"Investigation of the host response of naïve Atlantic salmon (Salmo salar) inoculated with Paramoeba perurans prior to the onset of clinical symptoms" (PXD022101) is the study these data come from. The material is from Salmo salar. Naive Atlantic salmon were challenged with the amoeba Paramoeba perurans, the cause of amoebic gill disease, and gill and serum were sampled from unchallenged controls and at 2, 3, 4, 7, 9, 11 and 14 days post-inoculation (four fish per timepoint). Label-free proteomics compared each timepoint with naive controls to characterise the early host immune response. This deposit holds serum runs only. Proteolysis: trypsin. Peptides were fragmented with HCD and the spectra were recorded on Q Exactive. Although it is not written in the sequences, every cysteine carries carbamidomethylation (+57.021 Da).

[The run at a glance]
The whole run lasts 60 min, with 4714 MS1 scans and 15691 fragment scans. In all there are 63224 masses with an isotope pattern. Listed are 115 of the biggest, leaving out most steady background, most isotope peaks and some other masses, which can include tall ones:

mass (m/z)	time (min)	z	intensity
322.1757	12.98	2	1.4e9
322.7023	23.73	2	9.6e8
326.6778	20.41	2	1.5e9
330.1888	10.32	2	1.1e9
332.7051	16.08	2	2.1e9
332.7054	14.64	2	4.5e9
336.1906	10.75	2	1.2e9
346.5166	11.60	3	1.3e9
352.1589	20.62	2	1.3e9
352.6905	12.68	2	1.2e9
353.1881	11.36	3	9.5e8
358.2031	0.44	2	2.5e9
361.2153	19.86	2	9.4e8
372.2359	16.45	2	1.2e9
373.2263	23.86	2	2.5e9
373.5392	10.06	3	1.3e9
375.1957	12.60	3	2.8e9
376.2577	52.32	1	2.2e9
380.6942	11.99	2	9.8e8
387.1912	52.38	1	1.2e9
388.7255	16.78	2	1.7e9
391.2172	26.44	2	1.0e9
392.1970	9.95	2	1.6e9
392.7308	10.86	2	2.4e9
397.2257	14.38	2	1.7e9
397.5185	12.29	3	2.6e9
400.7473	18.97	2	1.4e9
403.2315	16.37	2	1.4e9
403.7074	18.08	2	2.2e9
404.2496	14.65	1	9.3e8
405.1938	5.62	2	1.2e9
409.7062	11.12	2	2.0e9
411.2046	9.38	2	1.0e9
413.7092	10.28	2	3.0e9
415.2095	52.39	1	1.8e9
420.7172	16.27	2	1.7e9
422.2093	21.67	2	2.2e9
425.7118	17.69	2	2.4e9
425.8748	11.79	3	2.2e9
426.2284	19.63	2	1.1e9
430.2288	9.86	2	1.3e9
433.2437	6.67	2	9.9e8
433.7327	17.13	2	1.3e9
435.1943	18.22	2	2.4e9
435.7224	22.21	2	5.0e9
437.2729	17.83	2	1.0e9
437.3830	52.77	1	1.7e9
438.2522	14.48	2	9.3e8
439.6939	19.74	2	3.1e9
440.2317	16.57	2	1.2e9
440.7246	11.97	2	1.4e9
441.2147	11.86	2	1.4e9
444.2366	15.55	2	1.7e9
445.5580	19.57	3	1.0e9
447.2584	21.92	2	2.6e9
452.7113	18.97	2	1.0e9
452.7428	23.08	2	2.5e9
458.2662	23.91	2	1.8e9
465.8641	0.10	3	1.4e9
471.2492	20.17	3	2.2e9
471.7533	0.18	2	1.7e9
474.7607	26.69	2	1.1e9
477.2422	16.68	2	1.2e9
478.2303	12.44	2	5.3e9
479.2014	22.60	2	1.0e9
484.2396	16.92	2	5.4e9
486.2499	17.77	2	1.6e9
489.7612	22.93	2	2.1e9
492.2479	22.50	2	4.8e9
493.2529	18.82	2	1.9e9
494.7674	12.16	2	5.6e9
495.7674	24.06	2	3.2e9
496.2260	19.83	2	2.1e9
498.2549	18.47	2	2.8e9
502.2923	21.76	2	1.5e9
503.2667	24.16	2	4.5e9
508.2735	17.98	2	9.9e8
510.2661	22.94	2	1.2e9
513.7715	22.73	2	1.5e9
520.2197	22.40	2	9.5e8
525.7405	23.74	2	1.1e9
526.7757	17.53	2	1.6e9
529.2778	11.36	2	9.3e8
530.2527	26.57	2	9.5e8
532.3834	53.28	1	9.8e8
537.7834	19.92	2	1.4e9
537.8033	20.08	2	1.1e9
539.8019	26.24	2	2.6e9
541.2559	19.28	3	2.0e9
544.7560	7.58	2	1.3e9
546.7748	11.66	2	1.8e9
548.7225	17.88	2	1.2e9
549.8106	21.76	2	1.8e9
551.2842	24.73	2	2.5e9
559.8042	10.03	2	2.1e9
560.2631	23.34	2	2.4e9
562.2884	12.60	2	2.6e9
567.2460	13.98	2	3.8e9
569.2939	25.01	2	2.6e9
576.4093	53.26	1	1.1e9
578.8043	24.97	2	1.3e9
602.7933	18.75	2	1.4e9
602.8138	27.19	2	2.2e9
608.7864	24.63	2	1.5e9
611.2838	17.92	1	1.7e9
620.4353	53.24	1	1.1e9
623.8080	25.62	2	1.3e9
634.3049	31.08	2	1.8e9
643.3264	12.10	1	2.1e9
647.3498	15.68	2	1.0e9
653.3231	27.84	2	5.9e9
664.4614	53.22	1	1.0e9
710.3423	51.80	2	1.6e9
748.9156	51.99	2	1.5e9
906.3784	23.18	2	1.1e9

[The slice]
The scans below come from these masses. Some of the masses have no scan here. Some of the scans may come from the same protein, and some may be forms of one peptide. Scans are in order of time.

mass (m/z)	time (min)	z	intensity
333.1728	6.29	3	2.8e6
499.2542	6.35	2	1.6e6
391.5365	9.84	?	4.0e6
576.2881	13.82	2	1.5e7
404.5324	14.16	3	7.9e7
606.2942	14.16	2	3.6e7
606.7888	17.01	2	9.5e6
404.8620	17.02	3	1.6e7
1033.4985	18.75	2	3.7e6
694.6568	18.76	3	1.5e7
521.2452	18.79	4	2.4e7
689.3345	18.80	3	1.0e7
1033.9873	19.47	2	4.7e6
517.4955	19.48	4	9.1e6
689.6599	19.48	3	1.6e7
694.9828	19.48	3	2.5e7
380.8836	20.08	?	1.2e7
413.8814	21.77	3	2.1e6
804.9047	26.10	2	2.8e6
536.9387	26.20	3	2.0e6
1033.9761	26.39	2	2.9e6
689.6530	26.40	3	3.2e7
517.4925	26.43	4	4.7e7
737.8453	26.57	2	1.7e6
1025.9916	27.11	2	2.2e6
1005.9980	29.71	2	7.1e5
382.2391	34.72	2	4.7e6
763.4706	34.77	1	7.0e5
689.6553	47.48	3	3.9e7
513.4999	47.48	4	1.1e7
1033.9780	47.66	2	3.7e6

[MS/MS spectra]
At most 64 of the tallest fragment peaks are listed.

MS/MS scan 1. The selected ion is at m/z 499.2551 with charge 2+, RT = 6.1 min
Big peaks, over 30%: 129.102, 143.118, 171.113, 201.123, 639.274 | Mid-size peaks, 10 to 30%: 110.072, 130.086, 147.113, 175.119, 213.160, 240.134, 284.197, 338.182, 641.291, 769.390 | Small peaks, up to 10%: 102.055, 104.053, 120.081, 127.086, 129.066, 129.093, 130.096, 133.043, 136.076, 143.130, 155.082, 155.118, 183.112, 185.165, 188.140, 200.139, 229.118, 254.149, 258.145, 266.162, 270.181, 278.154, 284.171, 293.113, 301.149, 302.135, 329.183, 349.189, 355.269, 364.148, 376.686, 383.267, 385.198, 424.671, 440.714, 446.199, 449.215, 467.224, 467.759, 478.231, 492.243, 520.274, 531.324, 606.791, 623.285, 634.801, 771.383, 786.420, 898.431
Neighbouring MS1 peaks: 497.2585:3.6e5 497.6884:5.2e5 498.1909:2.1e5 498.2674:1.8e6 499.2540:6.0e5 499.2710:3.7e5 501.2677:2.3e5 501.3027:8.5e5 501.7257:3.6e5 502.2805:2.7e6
Proposed peptide: VEKYEAMK (firm)
Matched peaks: {"102.055": "imm E", "104.053": "imm M", "129.102": "y1-H2O", "130.086": "y1-NH3", "136.076": "imm Y", "147.113": "y1", "201.123": "a2", "229.118": "b2", "278.154": "y2", "349.189": "y3", "364.148": "internal YEA", "376.686": "y6-NH3++", "385.198": "y6++", "440.714": "y7-H2O++", "478.231": "y4", "492.243": "internal KYEA", "520.274": "b4", "623.285": "y5-H2O", "641.291": "y5", "769.390": "y6", "898.431": "y7"}

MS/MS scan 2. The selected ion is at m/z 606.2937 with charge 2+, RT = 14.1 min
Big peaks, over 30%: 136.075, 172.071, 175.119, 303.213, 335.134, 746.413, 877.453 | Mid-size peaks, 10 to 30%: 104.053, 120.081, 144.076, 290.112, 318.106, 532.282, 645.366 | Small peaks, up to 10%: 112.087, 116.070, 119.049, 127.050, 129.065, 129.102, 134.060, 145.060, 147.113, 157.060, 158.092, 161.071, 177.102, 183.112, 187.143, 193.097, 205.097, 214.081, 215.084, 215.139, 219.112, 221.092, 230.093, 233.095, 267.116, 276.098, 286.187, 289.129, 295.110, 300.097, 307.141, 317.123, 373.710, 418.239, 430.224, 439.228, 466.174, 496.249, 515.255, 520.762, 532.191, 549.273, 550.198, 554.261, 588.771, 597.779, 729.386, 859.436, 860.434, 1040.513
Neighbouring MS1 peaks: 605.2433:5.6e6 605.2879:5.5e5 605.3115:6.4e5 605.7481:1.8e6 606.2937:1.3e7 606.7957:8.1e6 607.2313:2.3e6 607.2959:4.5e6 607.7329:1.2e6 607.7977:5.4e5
Proposed peptide: NGYMTINDKR (firm)
Matched peaks: {"104.053": "imm M", "112.087": "imm R-NH3", "136.075": "imm Y", "144.076": "a2", "158.092": "y1-NH3", "172.071": "b2", "175.119": "y1", "187.143": "internal TI-CO", "193.097": "internal GY-CO", "215.084": "internal MT-H2O", "215.139": "internal TI", "221.092": "internal GY", "233.095": "internal MT", "267.116": "internal YM-CO", "286.187": "y2-NH3", "295.110": "internal YM", "303.213": "y2", "307.141": "a3", "317.123": "b3-H2O", "318.106": "b3-NH3", "335.134": "b3", "373.710": "y6++", "418.239": "y3", "430.224": "y7-H2O++", "439.228": "y7++", "466.174": "b4", "515.255": "y4-NH3", "520.762": "y8++", "532.282": "y4", "549.273": "y9++", "550.198": "b5-NH3", "597.779": "precursor-NH3++", "645.366": "y5", "729.386": "y6-NH3", "746.413": "y6", "859.436": "y7-H2O", "860.434": "y7-NH3", "877.453": "y7", "1040.513": "y8"}

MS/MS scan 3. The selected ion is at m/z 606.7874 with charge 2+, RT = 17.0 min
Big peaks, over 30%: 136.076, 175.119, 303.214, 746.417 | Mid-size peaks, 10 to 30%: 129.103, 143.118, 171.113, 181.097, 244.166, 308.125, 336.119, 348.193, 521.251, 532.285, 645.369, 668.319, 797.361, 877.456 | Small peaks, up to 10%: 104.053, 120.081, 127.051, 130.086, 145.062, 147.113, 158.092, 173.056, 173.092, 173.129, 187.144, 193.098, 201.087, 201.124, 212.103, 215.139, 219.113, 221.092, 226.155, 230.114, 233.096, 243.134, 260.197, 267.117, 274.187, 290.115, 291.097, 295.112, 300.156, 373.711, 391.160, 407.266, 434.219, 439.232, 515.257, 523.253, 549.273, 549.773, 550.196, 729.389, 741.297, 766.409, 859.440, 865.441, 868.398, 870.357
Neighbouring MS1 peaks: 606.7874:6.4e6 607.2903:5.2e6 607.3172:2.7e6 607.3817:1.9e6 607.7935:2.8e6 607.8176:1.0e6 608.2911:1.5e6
Compared with scan 2, this peptide measures about 0.99 Da heavier. Shared peaks include scan 2's y2, y4, y5, y6, y6++, y7, y7++ and y9++. Moved by the same mass: scan 2's b2 to 173.056, b3 to 336.119.
Proposed peptide: N[+0.9840]GYMTINDKR (firm)
Matched peaks: {"104.053": "imm M", "136.076": "imm Y", "145.062": "a2", "158.092": "y1-NH3", "173.056": "b2", "175.119": "y1", "187.144": "internal TI-CO", "193.098": "internal GY-CO", "215.139": "internal TI", "221.092": "internal GY", "233.096": "internal MT", "267.117": "internal YM-CO", "295.112": "internal YM", "303.214": "y2", "308.125": "a3", "336.119": "b3", "373.711": "y6++", "439.232": "y7++", "515.257": "y4-NH3", "532.285": "y4", "549.273": "y9++", "549.773": "y9++ iso1", "550.196": "b5-H2O", "645.369": "y5", "729.389": "y6-NH3", "746.417": "y6", "859.440": "y7-H2O", "877.456": "y7"}

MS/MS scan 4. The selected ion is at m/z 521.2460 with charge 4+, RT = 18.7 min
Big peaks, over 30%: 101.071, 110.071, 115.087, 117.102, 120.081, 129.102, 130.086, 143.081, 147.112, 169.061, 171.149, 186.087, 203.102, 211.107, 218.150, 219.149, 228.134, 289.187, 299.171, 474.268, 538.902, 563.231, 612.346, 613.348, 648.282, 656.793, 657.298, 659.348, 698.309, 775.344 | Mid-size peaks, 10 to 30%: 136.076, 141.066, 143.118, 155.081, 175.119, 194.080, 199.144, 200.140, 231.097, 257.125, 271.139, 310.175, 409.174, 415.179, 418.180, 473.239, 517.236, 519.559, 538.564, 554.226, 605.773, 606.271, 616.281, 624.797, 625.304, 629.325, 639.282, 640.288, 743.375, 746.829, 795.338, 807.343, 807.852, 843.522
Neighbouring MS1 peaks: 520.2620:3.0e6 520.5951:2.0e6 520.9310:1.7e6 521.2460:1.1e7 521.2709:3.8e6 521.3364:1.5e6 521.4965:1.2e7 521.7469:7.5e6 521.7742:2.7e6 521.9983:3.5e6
Proposed peptide: VQAAVGPM[+15.9949]TESLGQGQGQAAK + a calcium ion in place of two protons (+37.947 Da) (site open) (fair); alternatively VQAAVGP[+15.9949]MTESLGQGQGQAAK, carrying a calcium ion in place of two protons (+37.947 Da) at an undetermined site (speculative)
The site of the modification is ambiguous.
Matched peaks, taking the likeliest candidate: {"101.071": "imm Q", "129.102": "y1-H2O", "130.086": "y1-NH3", "147.112": "y1", "200.140": "a2", "211.107": "b2-NH3", "218.150": "y2", "228.134": "b2", "257.125": "internal GQA", "271.139": "internal QAA", "289.187": "y3", "299.171": "b3", "474.268": "y5", "606.271": "y12++", "648.282": "y13-NH3++", "656.793": "y13++", "657.298": "y13++ iso1", "659.348": "y7", "775.344": "y16-CH4SO++", "807.343": "y16++", "807.852": "y16++ iso1"}

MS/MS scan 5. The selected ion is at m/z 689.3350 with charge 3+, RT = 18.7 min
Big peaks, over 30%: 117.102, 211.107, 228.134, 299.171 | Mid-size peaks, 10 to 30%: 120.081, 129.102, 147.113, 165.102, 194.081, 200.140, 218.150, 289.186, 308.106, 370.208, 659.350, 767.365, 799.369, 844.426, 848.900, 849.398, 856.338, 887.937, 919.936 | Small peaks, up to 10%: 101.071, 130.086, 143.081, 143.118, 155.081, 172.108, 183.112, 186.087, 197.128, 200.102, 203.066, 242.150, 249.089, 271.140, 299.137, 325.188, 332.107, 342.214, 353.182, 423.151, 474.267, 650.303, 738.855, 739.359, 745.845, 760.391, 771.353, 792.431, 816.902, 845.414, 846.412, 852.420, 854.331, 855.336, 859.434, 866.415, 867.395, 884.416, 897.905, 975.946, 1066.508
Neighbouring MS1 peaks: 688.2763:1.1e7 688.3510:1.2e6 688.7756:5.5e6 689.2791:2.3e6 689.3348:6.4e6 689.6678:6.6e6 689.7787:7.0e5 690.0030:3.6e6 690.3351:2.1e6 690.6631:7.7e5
Proposed peptide: VQAAVGPM[+15.9949]TESLGQGQGQAAK and a sodium ion in place of a proton (+21.982 Da), position not fixed by the fragments (good); alternatively VQAAVGP[+15.9949]MTESLGQGQGQAAK with a sodium ion in place of a proton (+21.982 Da) (unlocalised) (speculative)
The site of the modification is ambiguous.
Matched peaks, taking the likeliest candidate: {"101.071": "imm Q", "129.102": "y1-H2O", "130.086": "y1-NH3", "143.081": "internal AA", "147.113": "y1", "155.081": "internal GP", "172.108": "internal QA-CO", "186.087": "internal GQ", "200.102": "internal QA", "200.140": "a2", "211.107": "b2-NH3", "218.150": "y2", "228.134": "b2", "242.150": "internal AAV", "249.089": "internal M[+15.9949]T", "271.140": "internal QAA", "289.186": "y3", "299.171": "b3", "325.188": "internal AVGP", "342.214": "a4", "353.182": "b4-NH3", "370.208": "b4", "474.267": "y5", "659.350": "y7", "767.365": "y16-CH4SO++", "799.369": "y16++", "816.902": "y17-CH4SO++", "844.426": "y9", "848.900": "y17++", "849.398": "y17++ iso1", "852.420": "y18-CH4SO++", "884.416": "y18++", "887.937": "y19-CH4SO++", "919.936": "y19++"}

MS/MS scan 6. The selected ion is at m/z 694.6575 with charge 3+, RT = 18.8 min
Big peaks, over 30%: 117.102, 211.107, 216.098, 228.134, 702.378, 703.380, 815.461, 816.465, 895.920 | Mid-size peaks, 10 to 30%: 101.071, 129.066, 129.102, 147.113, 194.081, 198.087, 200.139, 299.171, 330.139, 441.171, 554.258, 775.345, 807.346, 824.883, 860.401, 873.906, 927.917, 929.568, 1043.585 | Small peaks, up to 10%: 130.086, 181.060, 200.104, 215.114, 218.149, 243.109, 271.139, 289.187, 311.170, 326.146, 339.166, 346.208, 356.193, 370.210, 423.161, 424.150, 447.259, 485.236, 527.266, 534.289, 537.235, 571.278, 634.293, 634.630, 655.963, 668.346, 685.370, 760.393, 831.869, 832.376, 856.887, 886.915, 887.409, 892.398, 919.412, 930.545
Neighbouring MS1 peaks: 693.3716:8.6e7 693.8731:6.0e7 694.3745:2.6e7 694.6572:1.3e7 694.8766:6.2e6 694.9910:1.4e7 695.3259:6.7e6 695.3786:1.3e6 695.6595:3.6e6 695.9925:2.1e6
Proposed peptide: VQAAVGPM[+15.9949]TESLGQGQGQAAK + a calcium ion in place of two protons (+37.947 Da) (site open) (speculative)
Matched peaks: {"101.071": "imm Q", "129.102": "y1-H2O", "130.086": "y1-NH3", "147.113": "y1", "200.139": "a2", "211.107": "b2-NH3", "218.149": "y2", "228.134": "b2", "243.109": "internal GQG", "271.139": "internal QAA", "289.187": "y3", "299.171": "b3", "356.193": "internal LGQG", "370.210": "b4", "775.345": "y16-CH4SO++", "807.346": "y16++", "824.883": "y17-CH4SO++", "856.887": "y17++", "860.401": "y18-CH4SO++", "892.398": "y18++", "895.920": "y19-CH4SO++", "919.412": "y19-NH3++", "927.917": "y19++"}

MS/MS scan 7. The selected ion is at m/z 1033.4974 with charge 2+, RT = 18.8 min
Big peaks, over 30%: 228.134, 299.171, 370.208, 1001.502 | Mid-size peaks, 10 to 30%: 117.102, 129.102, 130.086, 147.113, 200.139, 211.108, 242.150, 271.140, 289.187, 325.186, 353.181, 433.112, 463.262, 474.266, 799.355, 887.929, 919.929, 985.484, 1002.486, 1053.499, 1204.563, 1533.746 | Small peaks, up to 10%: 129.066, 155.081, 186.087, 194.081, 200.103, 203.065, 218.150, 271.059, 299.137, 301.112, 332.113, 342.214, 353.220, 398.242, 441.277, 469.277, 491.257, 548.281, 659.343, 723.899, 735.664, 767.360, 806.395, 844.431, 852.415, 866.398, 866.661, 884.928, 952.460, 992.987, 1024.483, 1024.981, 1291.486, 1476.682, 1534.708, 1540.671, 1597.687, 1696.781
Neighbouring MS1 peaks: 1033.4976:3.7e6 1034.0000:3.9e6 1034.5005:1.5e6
Same neutral mass as scan 5, at another charge and at about the same time. The peaks in common include that scan's b4, y1, y2, y3, y5, y7, y9 and y19++.
Proposed peptide: VQAAVGPM[+15.9949]TESLGQGQGQAAK + a sodium ion in place of a proton (+21.982 Da) (site open) (good)
Matched peaks: {"129.102": "y1-H2O", "130.086": "y1-NH3", "147.113": "y1", "155.081": "internal GP", "186.087": "internal GQ", "200.103": "internal QA", "200.139": "a2", "211.108": "b2-NH3", "218.150": "y2", "228.134": "b2", "242.150": "internal AAV", "271.140": "internal QAA", "289.187": "y3", "299.171": "b3", "325.186": "internal AVGP", "342.214": "a4", "353.181": "b4-NH3", "370.208": "b4", "469.277": "b5", "474.266": "y5", "659.343": "y7", "844.431": "y9", "919.929": "y19++", "1001.502": "precursor-CH4SO++", "1024.981": "precursor-NH3++", "1204.563": "b12-H2O", "1696.781": "y17"}

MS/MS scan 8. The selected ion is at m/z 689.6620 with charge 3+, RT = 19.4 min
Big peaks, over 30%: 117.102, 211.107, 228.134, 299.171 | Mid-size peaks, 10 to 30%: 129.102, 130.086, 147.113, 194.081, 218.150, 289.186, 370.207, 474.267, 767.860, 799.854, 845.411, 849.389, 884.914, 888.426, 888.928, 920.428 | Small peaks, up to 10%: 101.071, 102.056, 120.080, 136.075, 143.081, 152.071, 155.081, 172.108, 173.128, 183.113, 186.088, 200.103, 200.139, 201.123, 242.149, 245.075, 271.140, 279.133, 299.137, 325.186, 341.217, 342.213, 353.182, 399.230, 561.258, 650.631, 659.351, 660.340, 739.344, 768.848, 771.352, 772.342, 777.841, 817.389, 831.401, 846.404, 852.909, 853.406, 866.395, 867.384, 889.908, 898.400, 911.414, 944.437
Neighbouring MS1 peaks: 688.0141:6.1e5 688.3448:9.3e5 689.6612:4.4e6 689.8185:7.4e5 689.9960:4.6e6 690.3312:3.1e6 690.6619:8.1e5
Proposed peptide: VQAAVGPM[+15.9949]TESLGEGQGQAAK with a sodium ion in place of a proton (+21.982 Da) (unlocalised) (good); alternatively VQAAVGP[+15.9949]MTESLGEGQGQAAK plus a sodium ion in place of a proton (+21.982 Da), site not determined (speculative)
The site of the modification is ambiguous.
Matched peaks, taking the likeliest candidate: {"101.071": "imm Q", "102.056": "imm E", "129.102": "y1-H2O", "130.086": "y1-NH3", "143.081": "internal AA", "147.113": "y1", "155.081": "internal GP", "172.108": "internal QA-CO", "186.088": "internal GQ", "200.103": "internal QA", "200.139": "a2", "201.123": "y2-NH3", "211.107": "b2-NH3", "218.150": "y2", "228.134": "b2", "242.149": "internal AAV", "271.140": "internal QAA", "289.186": "y3", "299.171": "b3", "325.186": "internal AVGP", "342.213": "a4", "353.182": "b4-NH3", "370.207": "b4", "474.267": "y5", "659.351": "y7", "739.344": "y15-CH4SO++", "767.860": "y16-CH4SO++", "771.352": "y15++", "799.854": "y16++", "817.389": "y17-CH4SO++", "849.389": "y17++", "852.909": "y18-CH4SO++", "853.406": "y18-CH4SO++ iso1", "867.384": "y9", "884.914": "y18++", "888.426": "y19-CH4SO++", "888.928": "y19-CH4SO++ iso1", "911.414": "y19-H2O++", "920.428": "y19++"}

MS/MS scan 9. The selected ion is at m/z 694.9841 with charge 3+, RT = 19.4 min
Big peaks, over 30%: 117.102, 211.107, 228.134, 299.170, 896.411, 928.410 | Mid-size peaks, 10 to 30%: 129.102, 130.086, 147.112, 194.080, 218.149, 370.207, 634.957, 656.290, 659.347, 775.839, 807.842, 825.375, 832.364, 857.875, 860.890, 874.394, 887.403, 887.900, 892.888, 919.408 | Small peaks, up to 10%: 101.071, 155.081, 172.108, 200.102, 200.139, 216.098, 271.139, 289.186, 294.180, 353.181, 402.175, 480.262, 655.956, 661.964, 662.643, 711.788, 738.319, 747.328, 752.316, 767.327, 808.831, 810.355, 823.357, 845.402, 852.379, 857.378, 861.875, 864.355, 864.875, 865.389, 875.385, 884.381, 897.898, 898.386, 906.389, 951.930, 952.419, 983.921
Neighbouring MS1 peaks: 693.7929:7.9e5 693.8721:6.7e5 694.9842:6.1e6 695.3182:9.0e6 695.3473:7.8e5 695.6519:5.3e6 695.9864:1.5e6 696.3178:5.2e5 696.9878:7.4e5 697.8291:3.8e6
Proposed peptide: VQAAVGPM[+15.9949]TESLGEGQGQAAK, carrying a calcium ion in place of two protons (+37.947 Da) at an undetermined site (speculative)
Matched peaks: {"101.071": "imm Q", "129.102": "y1-H2O", "130.086": "y1-NH3", "147.112": "y1", "155.081": "internal GP", "172.108": "internal QA-CO", "200.102": "internal QA", "200.139": "a2", "211.107": "b2-NH3", "218.149": "y2", "228.134": "b2", "271.139": "internal QAA", "289.186": "y3", "299.170": "b3", "353.181": "b4-NH3", "370.207": "b4", "659.347": "y7", "661.964": "y20+++", "775.839": "y16-CH4SO++", "807.842": "y16++", "825.375": "y17-CH4SO++", "845.402": "y9", "857.378": "y17++", "857.875": "y17++ iso1", "860.890": "y18-CH4SO++", "884.381": "y18-NH3++", "892.888": "y18++", "896.411": "y19-CH4SO++", "919.408": "y19-H2O++", "928.410": "y19++", "983.921": "y20-NH3++"}

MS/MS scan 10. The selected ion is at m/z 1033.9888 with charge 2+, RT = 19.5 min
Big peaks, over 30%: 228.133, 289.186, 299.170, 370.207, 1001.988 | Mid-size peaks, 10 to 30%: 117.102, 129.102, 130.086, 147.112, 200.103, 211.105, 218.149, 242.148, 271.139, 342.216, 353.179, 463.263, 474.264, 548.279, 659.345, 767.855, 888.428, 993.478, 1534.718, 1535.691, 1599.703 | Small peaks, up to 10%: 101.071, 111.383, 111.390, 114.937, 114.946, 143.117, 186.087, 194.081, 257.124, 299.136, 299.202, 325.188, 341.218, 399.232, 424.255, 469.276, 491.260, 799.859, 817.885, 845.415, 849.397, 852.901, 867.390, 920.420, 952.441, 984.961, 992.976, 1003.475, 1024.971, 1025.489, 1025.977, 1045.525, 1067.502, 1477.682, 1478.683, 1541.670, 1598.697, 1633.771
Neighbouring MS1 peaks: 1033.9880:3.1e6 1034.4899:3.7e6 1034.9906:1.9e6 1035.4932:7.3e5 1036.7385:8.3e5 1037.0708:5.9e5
Same neutral mass as scan 8, at another charge and at about the same time. A modification may sit on another residue here, which would move the fragments between the two sites. Shared peaks include that scan's y1, y2, y3, y5, y7, y16++, y17++ and y19++.
Proposed peptide: VQAAVGPM[+15.9949]TESLGEGQGQAAK plus a sodium ion in place of a proton (+21.982 Da), site not determined (good); alternatively VQAAVGP[+15.9949]MTESLGEGQGQAAK and a sodium ion in place of a proton (+21.982 Da), position not fixed by the fragments (speculative)
The site of the modification is ambiguous.
Matched peaks, taking the likeliest candidate: {"101.071": "imm Q", "129.102": "y1-H2O", "130.086": "y1-NH3", "147.112": "y1", "186.087": "internal GQ", "200.103": "internal QA", "211.105": "b2-NH3", "218.149": "y2", "228.133": "b2", "242.148": "internal AAV", "257.124": "internal GQA", "271.139": "internal QAA", "289.186": "y3", "299.170": "b3", "325.188": "internal AVGP", "353.179": "b4-NH3", "370.207": "b4", "399.232": "y4-H2O", "469.276": "b5", "474.264": "y5", "659.345": "y7", "767.855": "y16-CH4SO++", "799.859": "y16++", "845.415": "y9", "849.397": "y17++", "888.428": "y19-CH4SO++", "920.420": "y19++", "1001.988": "precursor-CH4SO++", "1024.971": "precursor-H2O++", "1045.525": "y11", "1477.682": "y15-CH4SO", "1478.683": "y15-CH4SO iso1", "1541.670": "y15", "1598.697": "y16", "1599.703": "y16 iso1", "1633.771": "y17-CH4SO"}

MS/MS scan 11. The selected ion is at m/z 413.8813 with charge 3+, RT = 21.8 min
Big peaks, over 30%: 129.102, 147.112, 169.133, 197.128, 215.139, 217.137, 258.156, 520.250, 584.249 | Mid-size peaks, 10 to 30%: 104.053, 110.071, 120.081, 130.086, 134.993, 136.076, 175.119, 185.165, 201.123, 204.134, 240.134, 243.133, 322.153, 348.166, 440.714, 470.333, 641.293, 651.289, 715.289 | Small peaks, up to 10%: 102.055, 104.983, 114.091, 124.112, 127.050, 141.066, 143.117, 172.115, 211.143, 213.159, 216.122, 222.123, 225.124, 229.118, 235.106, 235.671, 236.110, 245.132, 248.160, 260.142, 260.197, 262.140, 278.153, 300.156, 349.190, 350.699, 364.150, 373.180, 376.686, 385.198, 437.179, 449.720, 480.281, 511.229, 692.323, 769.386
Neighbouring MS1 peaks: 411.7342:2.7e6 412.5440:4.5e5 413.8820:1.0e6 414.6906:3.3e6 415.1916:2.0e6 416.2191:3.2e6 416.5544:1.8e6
Relative to scan 1, this peptide measures about 242.13 Da heavier. The peaks in common include scan 1's y1, y2, y3, y5, y6 and y6++.
Proposed peptide: ELVEKYEAMK (firm)
Matched peaks: {"102.055": "a1", "104.053": "imm M", "129.102": "y1-H2O", "130.086": "y1-NH3", "136.076": "imm Y", "147.112": "y1", "215.139": "a2", "225.124": "b2-H2O", "243.133": "b2", "260.142": "y2-H2O", "278.153": "y2", "349.190": "y3", "364.150": "internal YEA", "376.686": "y6-NH3++", "385.198": "y6++", "440.714": "y7-H2O++", "449.720": "y7++", "641.293": "y5", "769.386": "y6"}

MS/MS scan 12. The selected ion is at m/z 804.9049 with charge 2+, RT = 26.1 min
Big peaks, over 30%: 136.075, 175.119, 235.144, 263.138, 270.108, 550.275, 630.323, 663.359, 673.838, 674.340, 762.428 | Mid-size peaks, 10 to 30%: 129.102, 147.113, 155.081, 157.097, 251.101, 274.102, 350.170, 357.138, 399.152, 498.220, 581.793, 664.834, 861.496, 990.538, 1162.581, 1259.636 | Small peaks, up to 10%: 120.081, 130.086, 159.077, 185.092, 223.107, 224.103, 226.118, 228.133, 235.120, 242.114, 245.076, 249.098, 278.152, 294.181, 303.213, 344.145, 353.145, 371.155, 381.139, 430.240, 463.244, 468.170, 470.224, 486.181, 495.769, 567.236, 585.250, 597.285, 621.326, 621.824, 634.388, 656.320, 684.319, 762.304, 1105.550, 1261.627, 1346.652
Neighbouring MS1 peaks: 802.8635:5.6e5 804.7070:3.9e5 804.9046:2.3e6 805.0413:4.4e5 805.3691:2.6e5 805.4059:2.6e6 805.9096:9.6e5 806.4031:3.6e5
Proposed peptide: VYSPGDEVVLSCKR (firm)
Matched peaks: {"136.075": "imm Y", "155.081": "internal PG", "157.097": "internal SP-CO", "175.119": "y1", "185.092": "internal SP", "223.107": "internal YS-CO", "224.103": "internal SPG-H2O", "235.144": "a2", "242.114": "internal SPG", "245.076": "internal DE", "251.101": "internal YS", "263.138": "b2", "270.108": "internal PGD", "303.213": "y2", "344.145": "internal DEV", "350.170": "b3", "357.138": "internal SPGD", "399.152": "internal PGDE", "463.244": "y3", "495.769": "y8++", "498.220": "internal PGDEV", "550.275": "y4", "581.793": "y10++", "597.285": "internal PGDEVV", "630.323": "y11++", "663.359": "y5", "664.834": "y12-H2O++", "673.838": "y12++", "674.340": "y12++ iso1", "762.428": "y6", "861.496": "y7", "990.538": "y8", "1162.581": "y10", "1259.636": "y11"}

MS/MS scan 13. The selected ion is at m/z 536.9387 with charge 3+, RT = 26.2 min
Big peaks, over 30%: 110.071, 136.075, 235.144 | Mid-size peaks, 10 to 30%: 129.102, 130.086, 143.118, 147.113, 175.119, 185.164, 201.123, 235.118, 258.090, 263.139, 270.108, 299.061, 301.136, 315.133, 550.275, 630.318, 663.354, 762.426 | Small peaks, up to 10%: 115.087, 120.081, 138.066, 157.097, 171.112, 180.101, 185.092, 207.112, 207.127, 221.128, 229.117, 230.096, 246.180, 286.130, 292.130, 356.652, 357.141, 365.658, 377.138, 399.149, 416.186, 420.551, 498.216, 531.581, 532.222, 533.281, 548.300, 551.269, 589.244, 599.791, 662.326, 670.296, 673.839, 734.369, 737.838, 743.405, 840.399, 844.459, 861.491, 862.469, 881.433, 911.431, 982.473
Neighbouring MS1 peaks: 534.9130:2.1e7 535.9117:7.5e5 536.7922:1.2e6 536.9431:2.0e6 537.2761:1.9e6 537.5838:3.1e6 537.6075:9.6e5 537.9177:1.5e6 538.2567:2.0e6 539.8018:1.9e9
Same neutral mass as scan 12, at another charge and at about the same time. Shared peaks include that scan's b2, y1, y4, y5, y6, y7, y11++ and y12++.
Proposed peptide: VYSPGDEVVLSCKR (firm)
Matched peaks: {"136.075": "imm Y", "175.119": "y1", "235.144": "a2", "263.139": "b2", "270.108": "internal PGD", "357.141": "internal SPGD", "399.149": "internal PGDE", "420.551": "y11+++", "498.216": "internal PGDEV", "550.275": "y4", "630.318": "y11++", "663.354": "y5", "673.839": "y12++", "762.426": "y6", "844.459": "y7-NH3", "861.491": "y7"}

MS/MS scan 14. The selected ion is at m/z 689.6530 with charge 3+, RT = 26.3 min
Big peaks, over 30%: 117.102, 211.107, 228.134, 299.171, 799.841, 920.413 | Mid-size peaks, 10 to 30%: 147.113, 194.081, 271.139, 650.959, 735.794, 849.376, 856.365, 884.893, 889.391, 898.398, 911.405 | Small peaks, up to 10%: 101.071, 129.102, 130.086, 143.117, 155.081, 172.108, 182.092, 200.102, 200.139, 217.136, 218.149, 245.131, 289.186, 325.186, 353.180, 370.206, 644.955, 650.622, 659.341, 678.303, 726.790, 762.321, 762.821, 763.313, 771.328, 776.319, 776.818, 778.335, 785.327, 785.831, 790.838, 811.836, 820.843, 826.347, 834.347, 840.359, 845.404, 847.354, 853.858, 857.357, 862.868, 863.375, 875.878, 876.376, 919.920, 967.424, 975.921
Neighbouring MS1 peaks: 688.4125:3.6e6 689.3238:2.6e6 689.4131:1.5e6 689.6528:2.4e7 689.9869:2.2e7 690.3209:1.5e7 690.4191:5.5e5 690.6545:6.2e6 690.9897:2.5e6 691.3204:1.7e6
The same neutral mass as scan 10, at another charge, but 7 min later. A modification may sit on another residue here, which would move the fragments between the two sites. Shared peaks include that scan's b4, y1, y2, y3, y7, y9, y16++ and y19++.
Proposed peptide: VQAAVGPMTESLGEGQGQAAK + a calcium ion in place of two protons (+37.947 Da) (site open) (good)
Matched peaks: {"101.071": "imm Q", "129.102": "y1-H2O", "130.086": "y1-NH3", "147.113": "y1", "155.081": "internal GP", "172.108": "internal QA-CO", "200.102": "internal QA", "200.139": "a2", "211.107": "b2-NH3", "218.149": "y2", "228.134": "b2", "271.139": "internal QAA", "289.186": "y3", "299.171": "b3", "325.186": "internal AVGP", "353.180": "b4-NH3", "370.206": "b4", "659.341": "y7", "762.321": "y15-H2O++", "762.821": "y15-NH3++", "771.328": "y15++", "790.838": "y16-H2O++", "799.841": "y16++", "845.404": "y9", "849.376": "y17++", "876.376": "y18-NH3++", "884.893": "y18++", "911.405": "y19-H2O++", "920.413": "y19++", "975.921": "y20-NH3++"}

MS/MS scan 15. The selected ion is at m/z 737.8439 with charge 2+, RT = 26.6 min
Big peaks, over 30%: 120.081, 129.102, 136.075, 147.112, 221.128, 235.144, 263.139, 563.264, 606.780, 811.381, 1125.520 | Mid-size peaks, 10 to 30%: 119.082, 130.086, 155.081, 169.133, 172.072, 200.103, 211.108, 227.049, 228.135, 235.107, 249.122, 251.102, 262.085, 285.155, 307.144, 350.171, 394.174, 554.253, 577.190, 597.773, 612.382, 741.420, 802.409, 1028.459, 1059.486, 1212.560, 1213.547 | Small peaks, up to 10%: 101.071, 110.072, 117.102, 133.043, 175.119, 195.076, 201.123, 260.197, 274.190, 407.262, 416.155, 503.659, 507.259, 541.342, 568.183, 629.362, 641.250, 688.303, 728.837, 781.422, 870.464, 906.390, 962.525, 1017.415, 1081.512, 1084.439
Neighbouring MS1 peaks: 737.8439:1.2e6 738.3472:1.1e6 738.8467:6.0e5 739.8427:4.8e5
Against scan 13, this peptide measures about 134.12 Da lighter. The peaks in common include scan 13's b2. Shifted by that mass, divided by the ion's charge: scan 13's y11++ to 563.264 (y10++ here), y12++ to 606.780 (y11++ here).
Proposed peptide: VYSPGDEVVLSCK plus a sodium ion in place of a proton (+21.982 Da), site not determined (good)
Matched peaks: {"129.102": "y1-H2O", "130.086": "y1-NH3", "133.043": "imm C(cam)", "136.075": "imm Y", "147.112": "y1", "155.081": "internal PG", "201.123": "internal LS", "235.144": "a2", "251.102": "internal YS", "263.139": "b2", "307.144": "y2", "350.171": "b3", "394.174": "y3", "507.259": "y4", "554.253": "y10-H2O++", "563.264": "y10++", "597.773": "y11-H2O++", "606.780": "y11++", "641.250": "b6", "688.303": "y12++", "728.837": "precursor-H2O++", "1028.459": "y9", "1081.512": "b10", "1125.520": "y10", "1212.560": "y11"}

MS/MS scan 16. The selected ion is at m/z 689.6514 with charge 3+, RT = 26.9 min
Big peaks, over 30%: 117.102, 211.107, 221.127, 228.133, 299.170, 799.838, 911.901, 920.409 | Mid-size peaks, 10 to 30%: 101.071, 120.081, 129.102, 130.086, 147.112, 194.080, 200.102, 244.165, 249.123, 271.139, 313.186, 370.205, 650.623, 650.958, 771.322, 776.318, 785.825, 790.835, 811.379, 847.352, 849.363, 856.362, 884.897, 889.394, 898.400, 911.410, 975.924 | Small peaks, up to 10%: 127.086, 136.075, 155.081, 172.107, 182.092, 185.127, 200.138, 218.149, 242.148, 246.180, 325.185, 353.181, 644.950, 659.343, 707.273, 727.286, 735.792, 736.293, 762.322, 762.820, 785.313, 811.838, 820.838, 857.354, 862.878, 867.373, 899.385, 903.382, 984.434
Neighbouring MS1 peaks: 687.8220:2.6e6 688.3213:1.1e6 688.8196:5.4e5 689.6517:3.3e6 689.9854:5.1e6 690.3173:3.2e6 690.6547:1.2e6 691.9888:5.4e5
Proposed peptide: VQAAVGPMTESLGEGQGQAAK and a calcium ion in place of two protons (+37.947 Da), position not fixed by the fragments (tentative)
Matched peaks: {"101.071": "imm Q", "127.086": "internal GP-CO", "129.102": "y1-H2O", "130.086": "y1-NH3", "147.112": "y1", "155.081": "internal GP", "172.107": "internal QA-CO", "200.102": "internal QA", "200.138": "a2", "211.107": "b2-NH3", "218.149": "y2", "228.133": "b2", "242.148": "internal AAV", "271.139": "internal QAA", "299.170": "b3", "325.185": "internal AVGP", "353.181": "b4-NH3", "370.205": "b4", "659.343": "y7", "762.322": "y15-H2O++", "762.820": "y15-NH3++", "771.322": "y15++", "790.835": "y16-H2O++", "799.838": "y16++", "849.363": "y17++", "884.897": "y18++", "911.410": "y19-H2O++", "911.901": "y19-NH3++", "920.409": "y19++", "975.924": "y20-NH3++", "984.434": "y20++"}

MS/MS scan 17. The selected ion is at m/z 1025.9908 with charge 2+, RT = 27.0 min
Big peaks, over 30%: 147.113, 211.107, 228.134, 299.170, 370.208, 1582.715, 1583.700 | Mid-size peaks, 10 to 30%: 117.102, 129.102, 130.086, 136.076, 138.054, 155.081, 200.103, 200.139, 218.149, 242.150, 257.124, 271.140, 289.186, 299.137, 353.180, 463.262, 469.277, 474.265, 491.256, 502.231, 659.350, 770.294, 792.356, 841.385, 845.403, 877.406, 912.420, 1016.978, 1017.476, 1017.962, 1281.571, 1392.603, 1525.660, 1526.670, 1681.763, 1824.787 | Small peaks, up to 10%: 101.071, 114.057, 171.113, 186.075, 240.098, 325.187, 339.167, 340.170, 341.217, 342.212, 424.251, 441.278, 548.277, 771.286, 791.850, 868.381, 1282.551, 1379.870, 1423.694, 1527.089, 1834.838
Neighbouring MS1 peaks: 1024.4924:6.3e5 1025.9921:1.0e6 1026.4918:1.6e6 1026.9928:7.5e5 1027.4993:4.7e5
Proposed peptide: no peptide assigned

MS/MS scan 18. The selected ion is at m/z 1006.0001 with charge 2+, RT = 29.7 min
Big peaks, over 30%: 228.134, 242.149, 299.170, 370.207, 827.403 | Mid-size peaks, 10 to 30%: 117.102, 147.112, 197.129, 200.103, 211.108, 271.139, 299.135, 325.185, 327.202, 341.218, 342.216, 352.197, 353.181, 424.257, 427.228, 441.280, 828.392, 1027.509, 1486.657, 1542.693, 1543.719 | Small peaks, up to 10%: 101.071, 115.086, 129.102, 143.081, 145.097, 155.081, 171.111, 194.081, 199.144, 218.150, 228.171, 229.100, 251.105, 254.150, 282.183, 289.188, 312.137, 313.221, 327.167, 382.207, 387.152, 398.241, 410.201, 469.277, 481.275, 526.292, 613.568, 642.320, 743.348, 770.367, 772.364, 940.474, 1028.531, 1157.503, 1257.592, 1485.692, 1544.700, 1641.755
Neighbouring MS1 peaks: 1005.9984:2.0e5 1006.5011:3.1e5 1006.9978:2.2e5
Compared with scan 7, this peptide measures about 54.99 Da lighter. Shared peaks include scan 7's b2, b3, b4, b5, y1, y2 and y3.
Proposed peptide: VQAAVGPMTESLGQGQGQ[-17.0265]AAK (tentative); alternatively VQAAVGPMTESLGQGQ[-17.0265]GQAAK (speculative)
The site of the modification is ambiguous.
Matched peaks, taking the likeliest candidate: {"101.071": "imm Q", "115.086": "internal AA-CO", "129.102": "y1-H2O", "143.081": "internal AA", "147.112": "y1", "155.081": "internal GP", "171.111": "internal AV", "200.103": "internal QA", "211.108": "b2-NH3", "218.150": "y2", "228.134": "b2", "229.100": "internal PM", "242.149": "internal AAV", "254.150": "internal VGP", "271.139": "internal QAA", "289.188": "y3", "299.170": "b3", "325.185": "internal AVGP", "352.197": "b4-H2O", "353.181": "b4-NH3", "370.207": "b4", "382.207": "y4-H2O", "441.280": "a5", "469.277": "b5", "526.292": "b6", "642.320": "y7", "743.348": "y15++", "770.367": "y8", "827.403": "y9", "940.474": "y10", "1027.509": "y11", "1257.592": "y13", "1485.692": "y15", "1542.693": "y16"}

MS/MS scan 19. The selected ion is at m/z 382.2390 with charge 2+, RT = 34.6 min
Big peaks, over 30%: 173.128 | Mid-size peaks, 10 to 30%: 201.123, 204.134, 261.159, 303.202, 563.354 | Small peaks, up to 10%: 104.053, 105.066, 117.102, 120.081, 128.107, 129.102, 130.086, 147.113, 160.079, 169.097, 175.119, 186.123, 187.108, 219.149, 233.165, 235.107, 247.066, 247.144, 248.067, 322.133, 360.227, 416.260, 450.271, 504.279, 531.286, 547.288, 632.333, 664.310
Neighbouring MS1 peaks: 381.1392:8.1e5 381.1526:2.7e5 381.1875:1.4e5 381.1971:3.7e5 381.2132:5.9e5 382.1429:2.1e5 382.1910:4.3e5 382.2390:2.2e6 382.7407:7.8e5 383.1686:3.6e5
Proposed peptide: SILFVGK (good); alternatively TVLFVGK (speculative)
More than one peptide fits the precursor and some of the fragments.
Matched peaks, taking the likeliest candidate: {"120.081": "imm F", "129.102": "y1-H2O", "130.086": "y1-NH3", "147.113": "y1", "173.128": "a2", "186.123": "y2-H2O", "187.108": "y2-NH3", "201.123": "b2", "204.134": "y2", "219.149": "internal FV-CO", "233.165": "internal LF-CO", "247.144": "internal FV", "261.159": "internal LF", "303.202": "y3", "360.227": "internal LFV", "450.271": "y4", "563.354": "y5"}

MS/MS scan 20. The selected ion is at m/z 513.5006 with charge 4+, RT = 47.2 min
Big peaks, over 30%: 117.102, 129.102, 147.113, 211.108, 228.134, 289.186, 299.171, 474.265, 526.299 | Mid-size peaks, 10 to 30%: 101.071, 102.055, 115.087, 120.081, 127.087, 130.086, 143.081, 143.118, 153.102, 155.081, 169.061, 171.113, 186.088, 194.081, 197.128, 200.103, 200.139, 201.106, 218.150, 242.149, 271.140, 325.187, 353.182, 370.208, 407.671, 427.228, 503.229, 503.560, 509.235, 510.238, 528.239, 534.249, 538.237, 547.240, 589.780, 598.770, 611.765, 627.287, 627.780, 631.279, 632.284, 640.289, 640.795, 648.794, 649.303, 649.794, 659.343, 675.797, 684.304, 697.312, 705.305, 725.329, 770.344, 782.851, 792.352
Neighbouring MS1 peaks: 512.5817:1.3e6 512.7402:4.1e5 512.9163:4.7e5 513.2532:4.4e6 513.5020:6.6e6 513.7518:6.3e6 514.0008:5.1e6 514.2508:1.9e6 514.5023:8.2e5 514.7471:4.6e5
Compared with scan 10, this peptide measures about 15.99 Da lighter. Recurring here: scan 10's b2, b3, b4, y1, y2, y3, y5 and y7.
Proposed peptide: VQAAVGPMTESLGEGQGQAAK plus a sodium ion in place of a proton (+21.982 Da), site not determined (good)
Matched peaks: {"101.071": "imm Q", "102.055": "imm E", "115.087": "internal AA-CO", "127.087": "internal GP-CO", "129.102": "y1-H2O", "130.086": "y1-NH3", "143.081": "internal AA", "143.118": "internal AV-CO", "147.113": "y1", "155.081": "internal GP", "171.113": "internal AV", "186.088": "internal GQ", "200.103": "internal QA", "200.139": "a2", "211.108": "b2-NH3", "218.150": "y2", "228.134": "b2", "242.149": "internal AAV", "271.140": "internal QAA", "289.186": "y3", "299.171": "b3", "325.187": "internal AVGP", "353.182": "b4-NH3", "370.208": "b4", "474.265": "y5", "526.299": "b6", "534.249": "y11++", "589.780": "y12-H2O++", "598.770": "y12++", "640.289": "y13-H2O++", "640.795": "y13-NH3++", "649.303": "y13++", "659.343": "y7", "782.851": "y16-H2O++", "792.352": "y8-H2O"}

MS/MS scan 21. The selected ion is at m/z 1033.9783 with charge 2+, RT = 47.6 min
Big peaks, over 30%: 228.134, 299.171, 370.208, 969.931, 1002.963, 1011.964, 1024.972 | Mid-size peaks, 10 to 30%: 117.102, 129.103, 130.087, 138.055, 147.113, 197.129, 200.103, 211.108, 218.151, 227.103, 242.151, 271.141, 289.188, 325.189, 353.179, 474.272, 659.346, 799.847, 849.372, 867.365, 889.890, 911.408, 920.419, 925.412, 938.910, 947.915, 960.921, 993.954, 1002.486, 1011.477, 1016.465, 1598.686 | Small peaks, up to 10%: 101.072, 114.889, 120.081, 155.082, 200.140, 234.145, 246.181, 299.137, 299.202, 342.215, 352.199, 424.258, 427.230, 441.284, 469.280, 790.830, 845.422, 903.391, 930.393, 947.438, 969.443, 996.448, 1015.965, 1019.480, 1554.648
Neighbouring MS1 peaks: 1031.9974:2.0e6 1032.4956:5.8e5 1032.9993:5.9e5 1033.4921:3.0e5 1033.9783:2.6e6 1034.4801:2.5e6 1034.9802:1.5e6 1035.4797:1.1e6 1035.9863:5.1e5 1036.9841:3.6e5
The same neutral mass as scan 14, in a different charge state, but 21 min later. The peaks in common include scan 14's y1, y2, y3, y7, y9, y16++, y17++ and y19++.
Proposed peptide: VQAAVGPMTESLGEGQGQAAK with a calcium ion in place of two protons (+37.947 Da); the site is not settled (good)
Matched peaks: {"101.072": "imm Q", "129.103": "y1-H2O", "130.087": "y1-NH3", "147.113": "y1", "155.082": "internal GP", "200.103": "internal QA", "200.140": "a2", "211.108": "b2-NH3", "218.151": "y2", "228.134": "b2", "242.151": "internal AAV", "271.141": "internal QAA", "289.188": "y3", "299.171": "b3", "325.189": "internal AVGP", "342.215": "a4", "352.199": "b4-H2O", "353.179": "b4-NH3", "370.208": "b4", "441.284": "a5", "469.280": "b5", "474.272": "y5", "659.346": "y7", "790.830": "y16-H2O++", "799.847": "y16++", "845.422": "y9", "849.372": "y17++", "911.408": "y19-H2O++", "920.419": "y19++", "1024.972": "precursor-H2O++", "1598.686": "y16"}

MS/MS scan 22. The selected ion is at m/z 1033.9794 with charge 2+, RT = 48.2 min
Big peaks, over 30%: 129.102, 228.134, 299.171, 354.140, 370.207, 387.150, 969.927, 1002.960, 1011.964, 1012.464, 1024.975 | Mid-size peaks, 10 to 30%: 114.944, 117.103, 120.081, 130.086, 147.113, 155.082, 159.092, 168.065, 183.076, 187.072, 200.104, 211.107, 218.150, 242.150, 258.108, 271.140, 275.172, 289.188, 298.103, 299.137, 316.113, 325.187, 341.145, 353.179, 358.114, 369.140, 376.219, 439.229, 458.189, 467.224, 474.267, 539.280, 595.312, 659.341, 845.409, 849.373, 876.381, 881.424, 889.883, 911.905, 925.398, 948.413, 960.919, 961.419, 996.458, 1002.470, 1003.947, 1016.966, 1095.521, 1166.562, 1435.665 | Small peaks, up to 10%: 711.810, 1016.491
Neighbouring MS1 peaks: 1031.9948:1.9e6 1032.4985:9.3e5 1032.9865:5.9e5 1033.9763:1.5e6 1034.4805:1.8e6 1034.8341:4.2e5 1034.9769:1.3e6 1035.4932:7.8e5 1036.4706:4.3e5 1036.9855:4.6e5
Proposed peptide: VQAAVGPMTESLGEGQGQAAK with a calcium ion in place of two protons (+37.947 Da) (unlocalised) (tentative)
Matched peaks: {"129.102": "y1-H2O", "130.086": "y1-NH3", "147.113": "y1", "211.107": "b2-NH3", "218.150": "y2", "228.134": "b2", "242.150": "internal AAV", "271.140": "internal QAA", "289.188": "y3", "299.171": "b3", "325.187": "internal AVGP", "353.179": "b4-NH3", "370.207": "b4", "474.267": "y5", "659.341": "y7", "849.373": "y17++", "876.381": "y18-NH3++", "911.905": "y19-NH3++", "996.458": "y10", "1024.975": "precursor-H2O++"}

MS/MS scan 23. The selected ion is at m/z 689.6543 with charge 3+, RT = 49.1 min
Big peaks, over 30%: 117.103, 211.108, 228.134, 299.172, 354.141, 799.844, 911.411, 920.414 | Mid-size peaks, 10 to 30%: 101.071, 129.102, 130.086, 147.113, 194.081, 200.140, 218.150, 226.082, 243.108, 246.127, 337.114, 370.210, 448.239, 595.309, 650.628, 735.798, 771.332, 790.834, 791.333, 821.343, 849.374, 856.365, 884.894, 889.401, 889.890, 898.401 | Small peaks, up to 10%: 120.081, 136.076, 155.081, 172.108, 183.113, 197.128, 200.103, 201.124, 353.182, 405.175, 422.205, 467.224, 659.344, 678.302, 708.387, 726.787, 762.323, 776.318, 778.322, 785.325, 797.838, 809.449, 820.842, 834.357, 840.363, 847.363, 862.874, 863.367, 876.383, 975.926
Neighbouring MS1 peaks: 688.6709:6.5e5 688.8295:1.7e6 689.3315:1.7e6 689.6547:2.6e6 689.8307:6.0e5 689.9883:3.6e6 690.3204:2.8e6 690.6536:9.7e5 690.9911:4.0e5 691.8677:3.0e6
Proposed peptide: VQAAVGPMTESLGEGQGQAAK with a calcium ion in place of two protons (+37.947 Da) (unlocalised) (tentative)
Matched peaks: {"101.071": "imm Q", "129.102": "y1-H2O", "130.086": "y1-NH3", "147.113": "y1", "155.081": "internal GP", "172.108": "internal QA-CO", "200.103": "internal QA", "200.140": "a2", "201.124": "y2-NH3", "211.108": "b2-NH3", "218.150": "y2", "228.134": "b2", "243.108": "internal GQG", "299.172": "b3", "353.182": "b4-NH3", "370.210": "b4", "659.344": "y7", "762.323": "y15-H2O++", "771.332": "y15++", "790.834": "y16-H2O++", "791.333": "y16-NH3++", "799.844": "y16++", "849.374": "y17++", "876.383": "y18-NH3++", "884.894": "y18++", "911.411": "y19-H2O++", "920.414": "y19++", "975.926": "y20-NH3++"}

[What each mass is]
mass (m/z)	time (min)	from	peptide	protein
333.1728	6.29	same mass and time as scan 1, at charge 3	VEKYEAMK	Apolipoprotein A-II (A0A1S3RYP1)
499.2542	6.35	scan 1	VEKYEAMK	Apolipoprotein A-II (A0A1S3RYP1)
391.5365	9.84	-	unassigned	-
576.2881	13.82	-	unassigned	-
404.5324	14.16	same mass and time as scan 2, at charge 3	NGYMTINDKR	APOH
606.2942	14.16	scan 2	NGYMTINDKR	APOH
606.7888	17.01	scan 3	N[+0.9840]GYMTINDKR	APOH
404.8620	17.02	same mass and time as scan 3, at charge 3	N[+0.9840]GYMTINDKR	APOH
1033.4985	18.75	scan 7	VQAAVGPM[+15.9949]TESLGQGQGQAAK plus a sodium ion in place of a proton (+21.982 Da), site not determined	Apolipoprotein A-II (A0A1S3RYP1)
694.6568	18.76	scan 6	VQAAVGPM[+15.9949]TESLGQGQGQAAK, carrying a calcium ion in place of two protons (+37.947 Da) at an undetermined site (only a guess)	Apolipoprotein A-II (A0A1S3RYP1), if the peptide is right
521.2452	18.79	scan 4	VQAAVGPM[+15.9949]TESLGQGQGQAAK with a calcium ion in place of two protons (+37.947 Da); the site is not settled (site uncertain)	Apolipoprotein A-II (A0A1S3RYP1)
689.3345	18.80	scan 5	VQAAVGPM[+15.9949]TESLGQGQGQAAK with a sodium ion in place of a proton (+21.982 Da); the site is not settled (site uncertain)	Apolipoprotein A-II (A0A1S3RYP1)
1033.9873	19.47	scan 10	VQAAVGPM[+15.9949]TESLGEGQGQAAK with a sodium ion in place of a proton (+21.982 Da) (unlocalised) (site uncertain)	Apolipoprotein A-II (A0A1S3RYP1) (or a close relative)
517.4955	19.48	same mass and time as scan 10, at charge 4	VQAAVGPM[+15.9949]TESLGEGQGQAAK plus a sodium ion in place of a proton (+21.982 Da), site not determined (site uncertain)	Apolipoprotein A-II (A0A1S3RYP1) (or a close relative)
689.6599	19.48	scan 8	VQAAVGPM[+15.9949]TESLGEGQGQAAK plus a sodium ion in place of a proton (+21.982 Da), site not determined (site uncertain)	Apolipoprotein A-II (A0A1S3RYP1) (or a close relative)
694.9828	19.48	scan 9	VQAAVGPM[+15.9949]TESLGEGQGQAAK and a calcium ion in place of two protons (+37.947 Da), position not fixed by the fragments (only a guess)	Apolipoprotein A-II (A0A1S3RYP1) (or a close relative), if the peptide is right
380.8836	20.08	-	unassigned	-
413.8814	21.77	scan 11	ELVEKYEAMK	Apolipoprotein A-II (A0A1S3RYP1)
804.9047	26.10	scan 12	VYSPGDEVVLSCKR	APOH
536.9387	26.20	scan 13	VYSPGDEVVLSCKR	APOH
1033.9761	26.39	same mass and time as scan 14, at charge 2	VQAAVGPMTESLGEGQGQAAK and a calcium ion in place of two protons (+37.947 Da), position not fixed by the fragments	Apolipoprotein A-II (A0A1S3RYP1) (or a close relative)
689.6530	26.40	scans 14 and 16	VQAAVGPMTESLGEGQGQAAK + a calcium ion in place of two protons (+37.947 Da) (site open)	Apolipoprotein A-II (A0A1S3RYP1) (or a close relative)
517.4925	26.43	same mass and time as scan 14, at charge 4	VQAAVGPMTESLGEGQGQAAK and a calcium ion in place of two protons (+37.947 Da), position not fixed by the fragments	Apolipoprotein A-II (A0A1S3RYP1) (or a close relative)
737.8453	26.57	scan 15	VYSPGDEVVLSCK and a sodium ion in place of a proton (+21.982 Da), position not fixed by the fragments	APOH
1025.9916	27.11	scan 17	unassigned	-
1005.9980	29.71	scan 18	VQAAVGPMTESLGQGQGQ[-17.0265]AAK (uncertain)	Apolipoprotein A-II (A0A1S3RYP1), if the peptide is right
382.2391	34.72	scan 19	SILFVGK	Cholesteryl ester transfer protein (A0A1S3KM58)
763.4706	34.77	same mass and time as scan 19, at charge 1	SILFVGK	Cholesteryl ester transfer protein (A0A1S3KM58)
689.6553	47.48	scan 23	VQAAVGPMTESLGEGQGQAAK, carrying a calcium ion in place of two protons (+37.947 Da) at an undetermined site (only a guess)	Apolipoprotein A-II (A0A1S3RYP1) (or a close relative), if the peptide is right
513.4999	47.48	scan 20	VQAAVGPMTESLGEGQGQAAK, carrying a sodium ion in place of a proton (+21.982 Da) at an undetermined site	Apolipoprotein A-II (A0A1S3RYP1) (or a close relative)
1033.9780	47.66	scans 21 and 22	VQAAVGPMTESLGEGQGQAAK, carrying a calcium ion in place of two protons (+37.947 Da) at an undetermined site	Apolipoprotein A-II (A0A1S3RYP1) (or a close relative)

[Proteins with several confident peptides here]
- Scans 1, 4, 5, 7, 8, 10, 11, 14, 20 and 21: 4 peptides of Apolipoprotein A-II (LOC106605687, A0A1S3RYP1). These scans cover residues 70-79 and 93-113 of its 185 residues. 1 of the peptides could also come from a close relative. Scans 6, 9, 16, 18, 22 and 23 may belong here too.
- Scans 2, 3, 12, 13 and 15: 3 peptides of Beta-2-glycoprotein 1 (APOH, C0H7U1). These scans cover residues 42-55 and 215-224 of its 350 residues.